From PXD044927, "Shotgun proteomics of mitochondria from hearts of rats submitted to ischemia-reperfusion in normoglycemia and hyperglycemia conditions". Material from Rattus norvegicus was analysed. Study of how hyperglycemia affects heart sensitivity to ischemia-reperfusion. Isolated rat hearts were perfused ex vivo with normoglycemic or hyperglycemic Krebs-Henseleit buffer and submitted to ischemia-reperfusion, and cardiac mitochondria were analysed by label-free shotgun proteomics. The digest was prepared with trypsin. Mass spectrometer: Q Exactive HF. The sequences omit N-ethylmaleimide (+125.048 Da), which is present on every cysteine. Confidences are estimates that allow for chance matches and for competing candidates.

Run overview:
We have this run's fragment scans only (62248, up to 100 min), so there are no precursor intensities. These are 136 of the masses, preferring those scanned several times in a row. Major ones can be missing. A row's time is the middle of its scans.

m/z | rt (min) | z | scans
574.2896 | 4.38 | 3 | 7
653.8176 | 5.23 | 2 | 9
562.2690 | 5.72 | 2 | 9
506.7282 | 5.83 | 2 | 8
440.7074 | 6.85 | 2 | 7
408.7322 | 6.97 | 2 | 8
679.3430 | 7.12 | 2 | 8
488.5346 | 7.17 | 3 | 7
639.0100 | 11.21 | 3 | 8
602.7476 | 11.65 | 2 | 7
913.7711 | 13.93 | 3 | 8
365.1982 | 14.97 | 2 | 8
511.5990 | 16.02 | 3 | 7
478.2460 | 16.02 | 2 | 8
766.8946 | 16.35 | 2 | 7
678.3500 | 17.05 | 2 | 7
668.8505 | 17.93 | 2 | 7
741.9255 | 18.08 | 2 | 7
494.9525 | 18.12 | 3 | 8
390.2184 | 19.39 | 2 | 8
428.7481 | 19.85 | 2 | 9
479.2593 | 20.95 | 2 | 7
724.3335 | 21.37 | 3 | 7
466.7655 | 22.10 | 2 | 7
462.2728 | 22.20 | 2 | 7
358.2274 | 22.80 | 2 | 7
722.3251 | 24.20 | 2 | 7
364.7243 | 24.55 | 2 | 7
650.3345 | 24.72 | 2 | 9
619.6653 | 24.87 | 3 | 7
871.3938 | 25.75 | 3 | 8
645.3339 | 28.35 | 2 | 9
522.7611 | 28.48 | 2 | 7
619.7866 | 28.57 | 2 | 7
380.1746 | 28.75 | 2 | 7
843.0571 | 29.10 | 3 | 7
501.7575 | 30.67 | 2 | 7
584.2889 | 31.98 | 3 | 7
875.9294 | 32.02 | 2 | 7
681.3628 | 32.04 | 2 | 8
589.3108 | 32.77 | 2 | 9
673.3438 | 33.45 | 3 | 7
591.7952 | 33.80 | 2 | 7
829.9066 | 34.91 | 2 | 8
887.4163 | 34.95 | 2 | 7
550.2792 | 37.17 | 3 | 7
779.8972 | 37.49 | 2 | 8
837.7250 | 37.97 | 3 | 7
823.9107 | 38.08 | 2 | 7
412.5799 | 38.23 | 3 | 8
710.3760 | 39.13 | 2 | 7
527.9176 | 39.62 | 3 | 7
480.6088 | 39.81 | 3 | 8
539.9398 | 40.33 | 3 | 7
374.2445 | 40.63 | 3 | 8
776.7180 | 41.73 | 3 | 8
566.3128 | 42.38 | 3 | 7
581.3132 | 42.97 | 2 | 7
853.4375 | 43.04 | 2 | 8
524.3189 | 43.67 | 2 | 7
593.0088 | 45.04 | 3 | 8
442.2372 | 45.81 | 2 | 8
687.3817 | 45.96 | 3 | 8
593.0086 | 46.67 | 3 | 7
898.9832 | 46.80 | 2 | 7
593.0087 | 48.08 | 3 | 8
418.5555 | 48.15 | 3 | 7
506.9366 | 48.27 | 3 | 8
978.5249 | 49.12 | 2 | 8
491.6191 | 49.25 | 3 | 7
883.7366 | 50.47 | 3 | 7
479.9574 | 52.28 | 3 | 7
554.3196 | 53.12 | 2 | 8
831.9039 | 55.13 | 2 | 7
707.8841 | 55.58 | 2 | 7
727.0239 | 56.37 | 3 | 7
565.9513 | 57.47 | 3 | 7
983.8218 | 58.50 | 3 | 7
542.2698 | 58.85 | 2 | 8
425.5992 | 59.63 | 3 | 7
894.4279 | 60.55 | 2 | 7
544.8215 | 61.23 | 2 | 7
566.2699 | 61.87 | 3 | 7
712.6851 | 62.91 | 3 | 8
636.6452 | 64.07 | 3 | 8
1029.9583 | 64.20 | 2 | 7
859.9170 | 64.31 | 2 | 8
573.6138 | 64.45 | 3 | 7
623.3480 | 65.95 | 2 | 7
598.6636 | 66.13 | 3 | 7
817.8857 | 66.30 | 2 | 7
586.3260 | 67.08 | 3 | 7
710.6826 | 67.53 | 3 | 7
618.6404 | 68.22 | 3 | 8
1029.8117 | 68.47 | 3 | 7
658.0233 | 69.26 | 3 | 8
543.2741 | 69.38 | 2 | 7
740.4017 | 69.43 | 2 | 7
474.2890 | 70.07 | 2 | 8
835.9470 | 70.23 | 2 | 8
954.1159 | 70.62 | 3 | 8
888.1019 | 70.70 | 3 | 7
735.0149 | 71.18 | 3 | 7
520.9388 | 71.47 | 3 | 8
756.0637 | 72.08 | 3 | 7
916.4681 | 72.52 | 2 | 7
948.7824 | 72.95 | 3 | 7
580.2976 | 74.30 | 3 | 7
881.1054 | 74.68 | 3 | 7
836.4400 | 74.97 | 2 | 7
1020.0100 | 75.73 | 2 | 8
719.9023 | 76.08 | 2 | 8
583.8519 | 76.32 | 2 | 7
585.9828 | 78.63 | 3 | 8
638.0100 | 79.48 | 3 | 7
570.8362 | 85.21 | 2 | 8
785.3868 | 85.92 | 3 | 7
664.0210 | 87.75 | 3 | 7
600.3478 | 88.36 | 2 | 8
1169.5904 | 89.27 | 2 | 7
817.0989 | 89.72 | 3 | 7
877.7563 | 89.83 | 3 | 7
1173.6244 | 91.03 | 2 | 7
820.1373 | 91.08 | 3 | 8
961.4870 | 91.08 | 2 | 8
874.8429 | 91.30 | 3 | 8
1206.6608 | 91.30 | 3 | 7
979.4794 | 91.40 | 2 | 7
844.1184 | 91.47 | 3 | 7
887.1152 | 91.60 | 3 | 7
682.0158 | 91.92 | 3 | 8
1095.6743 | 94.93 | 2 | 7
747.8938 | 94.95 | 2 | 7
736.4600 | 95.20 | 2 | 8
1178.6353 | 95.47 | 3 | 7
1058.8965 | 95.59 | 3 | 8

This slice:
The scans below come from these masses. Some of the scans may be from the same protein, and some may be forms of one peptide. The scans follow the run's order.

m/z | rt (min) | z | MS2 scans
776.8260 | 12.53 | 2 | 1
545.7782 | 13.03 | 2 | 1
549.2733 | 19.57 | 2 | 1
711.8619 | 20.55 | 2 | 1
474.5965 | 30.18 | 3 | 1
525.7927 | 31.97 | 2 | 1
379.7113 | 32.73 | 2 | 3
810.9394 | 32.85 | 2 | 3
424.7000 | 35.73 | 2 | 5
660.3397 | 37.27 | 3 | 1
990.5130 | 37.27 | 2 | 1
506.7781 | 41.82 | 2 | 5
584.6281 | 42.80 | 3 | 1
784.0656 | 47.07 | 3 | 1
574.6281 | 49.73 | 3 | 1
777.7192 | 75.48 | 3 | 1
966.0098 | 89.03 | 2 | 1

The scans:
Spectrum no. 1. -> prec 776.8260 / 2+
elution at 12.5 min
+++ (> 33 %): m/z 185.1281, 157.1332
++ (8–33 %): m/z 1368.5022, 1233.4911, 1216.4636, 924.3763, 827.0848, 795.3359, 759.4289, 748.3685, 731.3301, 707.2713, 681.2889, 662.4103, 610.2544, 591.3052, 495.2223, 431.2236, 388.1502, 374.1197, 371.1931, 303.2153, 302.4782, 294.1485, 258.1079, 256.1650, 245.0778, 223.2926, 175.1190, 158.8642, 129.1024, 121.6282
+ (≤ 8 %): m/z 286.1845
Peak labels:
mz,ion
129.1024,y1-H2O
157.1332,a2
185.1281,b2
245.0778,int(DE)
256.1650,b3
258.1079,int(AAD)
294.1485,y2
371.1931,b4
374.1197,int(DEE)
431.2236,y4-CH4SO
495.2223,y4
610.2544,y5
681.2889,y6
731.3301,y7-CH4SO
795.3359,y7
924.3763,y8
1233.4911,y11-CH4SO
1368.5022,y12
What it could be:
#1 LAADEEENADSNM[+15.9949]K: 99%
Source protein: Transferrin receptor protein 1 (Tfrc, Q99376)

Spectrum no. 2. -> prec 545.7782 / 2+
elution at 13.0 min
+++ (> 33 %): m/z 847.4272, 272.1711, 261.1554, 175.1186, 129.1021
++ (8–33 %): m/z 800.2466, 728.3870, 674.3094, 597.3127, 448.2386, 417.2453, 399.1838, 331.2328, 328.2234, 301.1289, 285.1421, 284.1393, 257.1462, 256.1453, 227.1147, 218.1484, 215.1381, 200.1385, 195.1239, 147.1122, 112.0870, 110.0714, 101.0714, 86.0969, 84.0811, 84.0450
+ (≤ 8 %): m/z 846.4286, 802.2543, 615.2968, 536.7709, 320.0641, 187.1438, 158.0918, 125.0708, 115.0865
Peak labels:
mz,ion
84.0450,imm(E-H2O)
86.0969,imm(L/I)
112.0870,imm(R-NH3)
158.0918,y1-NH3
175.1186,y1
227.1147,b2-NH3
417.2453,y3
536.7709,precursor-H2O^2
674.3094,b6
847.4272,y7
What it could be:
#1 SRSEVDLER: 90%
Source protein: GMP reductase 1 (Gmpr, Q9Z244)

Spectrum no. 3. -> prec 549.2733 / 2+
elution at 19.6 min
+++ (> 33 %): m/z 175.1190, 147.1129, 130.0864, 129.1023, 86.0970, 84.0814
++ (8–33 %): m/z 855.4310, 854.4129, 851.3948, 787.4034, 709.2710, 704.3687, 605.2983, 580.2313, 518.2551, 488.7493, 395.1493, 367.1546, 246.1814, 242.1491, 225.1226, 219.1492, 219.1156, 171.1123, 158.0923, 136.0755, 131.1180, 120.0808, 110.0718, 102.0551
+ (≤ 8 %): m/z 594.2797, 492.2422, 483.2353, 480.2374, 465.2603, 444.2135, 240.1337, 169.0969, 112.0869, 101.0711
Peak labels:
mz,ion
101.0711,imm(Q)
112.0869,imm(R-NH3)
120.0808,imm(F)
158.0923,y1-NH3
175.1190,y1
219.1492,a2
605.2983,y6
704.3687,y7
787.4034,y8-CH4SO
851.3948,y8
What it could be:
#1 FVM[+15.9949]VQSGASR: 90%
Source protein: Obscurin, cytoskeletal calmodulin and titin-interacting RhoGEF (Obscn, A0A0G2JUP3)

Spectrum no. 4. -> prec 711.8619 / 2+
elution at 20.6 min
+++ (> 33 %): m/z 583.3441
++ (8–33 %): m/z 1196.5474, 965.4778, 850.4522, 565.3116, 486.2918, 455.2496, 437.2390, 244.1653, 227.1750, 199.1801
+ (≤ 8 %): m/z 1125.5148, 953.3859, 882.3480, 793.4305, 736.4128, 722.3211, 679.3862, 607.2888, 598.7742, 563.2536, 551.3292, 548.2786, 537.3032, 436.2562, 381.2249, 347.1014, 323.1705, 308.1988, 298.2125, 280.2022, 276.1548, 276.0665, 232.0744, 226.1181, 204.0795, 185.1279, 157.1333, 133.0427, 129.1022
Peak labels: no ion series assigned
What it could be: unassigned

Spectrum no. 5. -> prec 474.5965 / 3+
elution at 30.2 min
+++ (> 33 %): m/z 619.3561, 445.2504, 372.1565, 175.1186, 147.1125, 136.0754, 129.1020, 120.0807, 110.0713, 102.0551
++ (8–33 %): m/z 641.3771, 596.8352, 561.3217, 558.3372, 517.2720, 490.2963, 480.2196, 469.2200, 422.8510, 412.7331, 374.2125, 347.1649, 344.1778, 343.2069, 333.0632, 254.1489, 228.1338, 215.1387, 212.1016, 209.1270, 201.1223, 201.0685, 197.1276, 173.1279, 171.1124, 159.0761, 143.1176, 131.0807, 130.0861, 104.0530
Peak labels:
mz,ion
120.0807,imm(F)
131.0807,a2
159.0761,b2
175.1186,y1
212.1016,b3-H2O
561.3217,y10^2
596.8352,y11^2
619.3561,y5
What it could be:
#1 ASAASTSVKPIFSR: 85%
Source protein: NADH dehydrogenase [ubiquinone] 1 alpha subcomplex subunit 6 (Ndufa6, D4A3V2)

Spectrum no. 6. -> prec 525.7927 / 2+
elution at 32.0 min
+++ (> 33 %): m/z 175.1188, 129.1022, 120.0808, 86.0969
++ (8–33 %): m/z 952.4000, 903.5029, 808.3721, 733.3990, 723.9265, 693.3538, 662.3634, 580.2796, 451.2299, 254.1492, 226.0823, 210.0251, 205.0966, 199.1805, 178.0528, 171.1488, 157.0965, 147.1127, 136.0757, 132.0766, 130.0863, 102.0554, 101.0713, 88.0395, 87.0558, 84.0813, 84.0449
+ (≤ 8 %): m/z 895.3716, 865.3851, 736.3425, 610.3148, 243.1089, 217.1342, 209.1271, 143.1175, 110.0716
Peak labels: no ion series assigned
What it could be: not identified

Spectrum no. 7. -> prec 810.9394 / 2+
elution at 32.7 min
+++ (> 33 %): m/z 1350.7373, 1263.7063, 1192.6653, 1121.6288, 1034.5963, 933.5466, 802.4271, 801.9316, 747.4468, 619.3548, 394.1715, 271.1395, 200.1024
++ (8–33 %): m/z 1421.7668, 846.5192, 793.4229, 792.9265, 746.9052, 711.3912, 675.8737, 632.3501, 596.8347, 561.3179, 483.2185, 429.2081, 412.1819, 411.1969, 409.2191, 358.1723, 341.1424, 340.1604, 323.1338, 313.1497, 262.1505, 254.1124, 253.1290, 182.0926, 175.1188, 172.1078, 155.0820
Against scan 5, the neutral mass is about 199.10 Da heavier. The peaks in common include scan 5's y1, y5, y10^2 and y11^2. Shifted by that mass: scan 5's b2 to 358.1723 (b4 here).
Peak labels:
mz,ion
172.1078,a2
175.1188,y1
182.0926,b2-H2O
200.1024,b2
253.1290,b3-H2O
254.1124,b3-NH3
262.1505,y2
271.1395,b3
340.1604,b4-H2O
341.1424,b4-NH3
358.1723,b4
409.2191,y3
411.1969,b5-H2O
412.1819,b5-NH3
429.2081,b5
483.2185,b6-NH3
561.3179,y10^2
596.8347,y11^2
619.3548,y5
632.3501,y12^2
675.8737,y13^2
711.3912,y14^2
746.9052,y15^2
747.4468,y6
801.9316,precursor-H2O^2
802.4271,precursor-NH3^2
846.5192,y7
933.5466,y8
1034.5963,y9
1121.6288,y10
1192.6653,y11
1263.7063,y12
1350.7373,y13
1421.7668,y14
What it could be:
#1 QAASAASTSVKPIFSR: 99%
Source protein: NADH dehydrogenase [ubiquinone] 1 alpha subcomplex subunit 6 (Ndufa6, D4A3V2)

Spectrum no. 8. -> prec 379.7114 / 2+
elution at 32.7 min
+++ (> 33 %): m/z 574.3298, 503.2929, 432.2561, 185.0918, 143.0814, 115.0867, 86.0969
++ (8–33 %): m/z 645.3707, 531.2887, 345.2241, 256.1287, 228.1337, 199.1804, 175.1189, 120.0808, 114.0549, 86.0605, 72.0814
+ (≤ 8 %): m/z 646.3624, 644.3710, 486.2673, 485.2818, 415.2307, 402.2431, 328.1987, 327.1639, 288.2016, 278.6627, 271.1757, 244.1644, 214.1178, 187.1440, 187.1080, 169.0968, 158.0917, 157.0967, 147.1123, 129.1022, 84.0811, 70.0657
Peak labels:
mz,ion
86.0605,a1
86.0969,imm(L/I)
114.0549,b1
115.0867,int(AA-CO)
143.0814,int(AA)
157.0967,a2
158.0917,y1-NH3
175.1189,y1
185.0918,b2
214.1178,int(AAA)
228.1337,a3
256.1287,b3
271.1757,y2-NH3
278.6627,y6-H2O^2
288.2016,y2
327.1639,b4
328.1987,y3-NH3
345.2241,y3
415.2307,y4-NH3
432.2561,y4
485.2818,y5-H2O
486.2673,y5-NH3
503.2929,y5
574.3298,y6
645.3707,y7
What it could be:
#1 [+42.0106]-AAAASGLR: 99%
Source protein: NADH dehydrogenase [ubiquinone] 1 alpha subcomplex subunit 6 (Ndufa6, D4A3V2)

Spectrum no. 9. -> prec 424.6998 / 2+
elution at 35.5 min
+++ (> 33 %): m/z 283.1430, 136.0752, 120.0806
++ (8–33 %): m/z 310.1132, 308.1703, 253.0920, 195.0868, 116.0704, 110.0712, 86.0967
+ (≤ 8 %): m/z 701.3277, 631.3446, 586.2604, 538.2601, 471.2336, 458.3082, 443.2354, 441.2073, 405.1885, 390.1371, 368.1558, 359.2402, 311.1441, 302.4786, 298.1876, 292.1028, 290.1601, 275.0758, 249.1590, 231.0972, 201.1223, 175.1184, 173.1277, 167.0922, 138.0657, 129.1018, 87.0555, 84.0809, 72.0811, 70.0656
Peak labels:
mz,ion
70.0656,imm(P)
86.0967,imm(L/I)
110.0712,imm(H)
116.0704,y1
120.0806,imm(F)
136.0752,imm(Y)
167.0922,int(GH-CO)
195.0868,int(GH)
231.0972,y2
253.0920,int(HD)
283.1430,a2
308.1703,int(IGH)
310.1132,int(GHD)
368.1558,y3
471.2336,int(YIGH)
538.2601,y5
701.3277,y6
What it could be:
#1 FYIGHDP: 98%
Source protein: NADH dehydrogenase [ubiquinone] 1 alpha subcomplex subunit 6 (Ndufa6, D4A3V2)

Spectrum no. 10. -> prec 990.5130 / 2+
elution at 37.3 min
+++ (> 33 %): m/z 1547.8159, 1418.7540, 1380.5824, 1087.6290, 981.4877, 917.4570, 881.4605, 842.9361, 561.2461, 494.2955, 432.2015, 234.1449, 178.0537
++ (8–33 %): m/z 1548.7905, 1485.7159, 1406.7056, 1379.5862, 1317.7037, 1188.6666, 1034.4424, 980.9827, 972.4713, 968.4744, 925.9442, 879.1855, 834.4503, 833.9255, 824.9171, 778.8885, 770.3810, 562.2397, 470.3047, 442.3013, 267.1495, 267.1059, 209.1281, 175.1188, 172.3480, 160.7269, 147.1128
Peak labels:
mz,ion
147.1128,y1
234.1449,y2
267.1495,a2
432.2015,b3
494.2955,y4
561.2461,b4
833.9255,y14-H2O^2
842.9361,y14^2
980.9827,precursor-H2O^2
981.4877,precursor-NH3^2
1087.6290,y9
1188.6666,y10
1317.7037,y11
1418.7540,y12
1485.7159,b12
1547.8159,y13
What it could be:
#1 FFHETETPRPKDFLSK isolated at M+1: 99%
Source protein: NADH dehydrogenase [ubiquinone] 1 alpha subcomplex subunit 6 (Ndufa6, D4A3V2)

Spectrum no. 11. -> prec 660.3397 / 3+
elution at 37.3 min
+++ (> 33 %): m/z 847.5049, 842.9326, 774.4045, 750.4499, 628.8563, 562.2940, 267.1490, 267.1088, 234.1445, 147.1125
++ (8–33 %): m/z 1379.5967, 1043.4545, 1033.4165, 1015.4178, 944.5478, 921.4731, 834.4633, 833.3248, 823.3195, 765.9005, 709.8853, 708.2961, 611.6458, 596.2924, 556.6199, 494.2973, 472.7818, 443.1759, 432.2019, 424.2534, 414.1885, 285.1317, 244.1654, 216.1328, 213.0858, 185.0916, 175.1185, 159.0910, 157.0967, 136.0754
Peak labels:
mz,ion
147.1125,y1
216.1328,y2-H2O
234.1445,y2
267.1490,a2
414.1885,b3-H2O
432.2019,b3
494.2973,y4
562.2940,y14^3
709.8853,y12^2
774.4045,y13^2
834.4633,y7
842.9326,y14^2
What it could be:
#1 FFHETETPRPKDFLSK: 90%
Source protein: NADH dehydrogenase [ubiquinone] 1 alpha subcomplex subunit 6 (Ndufa6, D4A3V2)

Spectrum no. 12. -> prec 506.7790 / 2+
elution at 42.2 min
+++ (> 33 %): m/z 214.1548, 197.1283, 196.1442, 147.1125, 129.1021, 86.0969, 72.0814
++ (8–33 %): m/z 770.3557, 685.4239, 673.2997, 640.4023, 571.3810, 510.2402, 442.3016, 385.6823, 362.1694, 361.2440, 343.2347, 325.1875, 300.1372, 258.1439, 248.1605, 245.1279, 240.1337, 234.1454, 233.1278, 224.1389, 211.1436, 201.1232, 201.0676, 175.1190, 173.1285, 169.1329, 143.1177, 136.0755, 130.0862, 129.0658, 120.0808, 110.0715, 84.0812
Peak labels:
mz,ion
72.0814,imm(V)
84.0812,imm(K-NH3)
86.0969,imm(L/I)
129.1021,y1-H2O
130.0862,y1-NH3
147.1125,y1
248.1605,y2
300.1372,a2
325.1875,int(NPI)
343.2347,y3-H2O
361.2440,y3
571.3810,y5
685.4239,y6
What it could be:
#1 VCNPIITK: 99%
Source protein: Heat shock cognate 71 kDa protein (Hspa8, P63018)

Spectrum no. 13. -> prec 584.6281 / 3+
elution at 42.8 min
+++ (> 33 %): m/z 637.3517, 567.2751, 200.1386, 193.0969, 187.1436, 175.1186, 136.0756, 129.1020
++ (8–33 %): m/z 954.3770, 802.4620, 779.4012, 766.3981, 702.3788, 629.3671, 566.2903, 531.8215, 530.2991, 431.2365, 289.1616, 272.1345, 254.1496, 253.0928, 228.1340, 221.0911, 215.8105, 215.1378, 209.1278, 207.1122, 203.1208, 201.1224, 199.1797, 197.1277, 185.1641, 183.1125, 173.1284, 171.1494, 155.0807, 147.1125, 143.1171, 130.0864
Peak labels:
mz,ion
136.0756,imm(Y)
175.1186,y1
193.0969,a2
221.0911,b2
228.1340,int(VGA)
431.2365,y4
530.2991,y5
629.3671,y6
637.3517,y11^2
766.3981,y13^2
What it could be:
#1 GYEEPDRYIVVGAQR: 90%
Source protein: Transferrin receptor protein 1 (Tfrc, Q99376)

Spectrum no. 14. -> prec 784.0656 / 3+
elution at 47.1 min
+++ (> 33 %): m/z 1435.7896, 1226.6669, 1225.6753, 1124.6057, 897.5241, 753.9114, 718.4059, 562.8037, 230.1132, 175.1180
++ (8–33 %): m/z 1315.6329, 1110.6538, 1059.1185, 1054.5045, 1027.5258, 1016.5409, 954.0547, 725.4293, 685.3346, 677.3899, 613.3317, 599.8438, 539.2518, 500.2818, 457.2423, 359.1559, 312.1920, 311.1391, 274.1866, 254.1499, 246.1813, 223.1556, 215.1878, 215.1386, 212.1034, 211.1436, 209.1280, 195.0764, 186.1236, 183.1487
Peak labels:
mz,ion
175.1180,y1
183.1487,int(PL-CO)
211.1436,int(PL)
212.1034,b2-H2O
215.1386,int(LT)
230.1132,b2
274.1866,y2
312.1920,int(PLT)
359.1559,b3
500.2818,y4
562.8037,y10^2
613.3317,y11^2
718.4059,y13^2
725.4293,y6
753.9114,y14^2
1124.6057,y10
1435.7896,y13
What it could be:
#1 TQESCGIAPLTPSQSPKPEVR: 99%
Source protein: Heat shock protein family A (Hsp70) member 12B (Hspa12b, A0A8I5Y935)

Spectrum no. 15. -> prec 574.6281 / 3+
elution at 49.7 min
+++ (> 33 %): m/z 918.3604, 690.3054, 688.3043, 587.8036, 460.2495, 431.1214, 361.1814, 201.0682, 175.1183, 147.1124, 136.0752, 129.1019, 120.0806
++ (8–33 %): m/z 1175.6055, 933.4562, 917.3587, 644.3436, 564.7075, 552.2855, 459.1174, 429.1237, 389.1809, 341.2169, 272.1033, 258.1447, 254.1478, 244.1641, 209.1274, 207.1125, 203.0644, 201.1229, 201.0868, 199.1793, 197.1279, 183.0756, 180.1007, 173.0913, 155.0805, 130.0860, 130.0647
Peak labels:
mz,ion
129.1019,y1-H2O
130.0860,y1-NH3
136.0752,imm(Y)
147.1124,y1
173.0913,a2
183.0756,b2-H2O
201.0868,b2
258.1447,y2-H2O
341.2169,int(AGLV)
552.2855,y10^2
587.8036,y11^2
644.3436,y12^2
933.4562,y8
What it could be:
#1 EAAYLAGLVSREDAEK: 90%
Source protein: Heat shock protein family A (Hsp70) member 12B (Hspa12b, A0A8I5Y935)

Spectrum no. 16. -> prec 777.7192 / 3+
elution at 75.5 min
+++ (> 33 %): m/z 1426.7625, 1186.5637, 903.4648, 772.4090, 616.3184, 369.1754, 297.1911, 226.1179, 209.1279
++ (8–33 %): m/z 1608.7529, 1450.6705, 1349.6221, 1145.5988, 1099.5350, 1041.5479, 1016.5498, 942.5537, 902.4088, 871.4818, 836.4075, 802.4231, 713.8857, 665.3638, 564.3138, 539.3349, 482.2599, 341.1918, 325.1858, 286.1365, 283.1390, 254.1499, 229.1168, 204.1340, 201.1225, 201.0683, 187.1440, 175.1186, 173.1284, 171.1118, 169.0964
Peak labels:
mz,ion
169.0964,int(PA)
171.1118,int(AV)
201.1225,int(ID-CO)
204.1340,y2
226.1179,b3
229.1168,int(ID)
286.1365,int(GID)
297.1911,a4
325.1858,b4
341.1918,y3
616.3184,y5
772.4090,y7
871.4818,y8
1099.5350,y9
1186.5637,y10
1349.6221,y11
1450.6705,y12
1608.7529,y14
What it could be:
#1 GPAVGIDLGTTYSCVGVFQHGK: 99%
Source protein: Heat shock cognate 71 kDa protein (Hspa8, P63018)

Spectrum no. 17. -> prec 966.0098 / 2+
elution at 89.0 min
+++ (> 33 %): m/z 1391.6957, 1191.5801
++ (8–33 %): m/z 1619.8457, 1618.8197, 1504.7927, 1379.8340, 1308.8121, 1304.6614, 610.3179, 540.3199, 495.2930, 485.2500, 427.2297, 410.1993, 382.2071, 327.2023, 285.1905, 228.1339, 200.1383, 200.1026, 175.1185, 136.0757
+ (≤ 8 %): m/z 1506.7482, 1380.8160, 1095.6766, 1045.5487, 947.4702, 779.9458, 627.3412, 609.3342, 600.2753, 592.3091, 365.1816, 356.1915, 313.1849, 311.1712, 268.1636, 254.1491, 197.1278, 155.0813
Peak labels:
mz,ion
136.0757,imm(Y)
175.1185,y1
200.1026,b3
200.1383,int(LN-CO)
228.1339,int(LN)
285.1905,a4
313.1849,b4
356.1915,int(GALN)
410.1993,b5-NH3
427.2297,b5
485.2500,y3
540.3199,b6
592.3091,int(PFSFI)
600.2753,y4
609.3342,b7-H2O
610.3179,b7-NH3
627.3412,b7
947.4702,y7
1191.5801,y9
1304.6614,y10
1391.6957,y11
1504.7927,y12
1618.8197,y13
What it could be:
#1 AGALNISLPFSFIDFYR: 99%
Source protein: Heat shock protein family A (Hsp70) member 12B (Hspa12b, A0A8I5Y935)

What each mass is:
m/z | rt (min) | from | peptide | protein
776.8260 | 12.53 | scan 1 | LAADEEENADSNM[+15.9949]K | Tfrc
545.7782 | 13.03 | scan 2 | SRSEVDLER | Gmpr
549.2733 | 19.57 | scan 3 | FVM[+15.9949]VQSGASR | Obscn
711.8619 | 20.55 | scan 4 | not assigned | -
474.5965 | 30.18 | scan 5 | ASAASTSVKPIFSR | Ndufa6
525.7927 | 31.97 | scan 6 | not assigned | -
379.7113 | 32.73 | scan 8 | [+42.0106]-AAAASGLR | Ndufa6
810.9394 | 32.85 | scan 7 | QAASAASTSVKPIFSR | Ndufa6
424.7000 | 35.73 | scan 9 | FYIGHDP | Ndufa6
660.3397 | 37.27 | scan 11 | FFHETETPRPKDFLSK | Ndufa6
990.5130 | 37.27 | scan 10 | FFHETETPRPKDFLSK isolated at M+1 | Ndufa6
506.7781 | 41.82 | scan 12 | VCNPIITK | Hspa8
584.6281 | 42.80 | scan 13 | GYEEPDRYIVVGAQR | Tfrc
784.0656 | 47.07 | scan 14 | TQESCGIAPLTPSQSPKPEVR | Hspa12b
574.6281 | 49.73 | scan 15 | EAAYLAGLVSREDAEK | Hspa12b
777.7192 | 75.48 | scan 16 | GPAVGIDLGTTYSCVGVFQHGK | Hspa8
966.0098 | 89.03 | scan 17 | AGALNISLPFSFIDFYR | Hspa12b

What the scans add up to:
- Scans 1 and 13: 2 peptides of Transferrin receptor protein 1 (Tfrc, Q99376). These scans cover residues 40-53 and 396-410 of its 761 residues.
- Scans 5, 7, 8, 9, 10 and 11: 5 peptides of NADH dehydrogenase [ubiquinone] 1 alpha subcomplex subunit 6 (Ndufa6, D4A3V2). These scans cover residues 2-25 and 108-130 of its 130 residues.
- Scans 12 and 16: 2 peptides of Heat shock cognate 71 kDa protein (Hspa8, P63018). These scans cover residues 4-25 and 602-609 of its 646 residues.
- Scans 14, 15 and 17: 3 peptides of Heat shock protein family A (Hsp70) member 12B (Hspa12b, A0A8I5Y935). These scans cover residues 32-52, 221-236 and 423-439 of its 705 residues.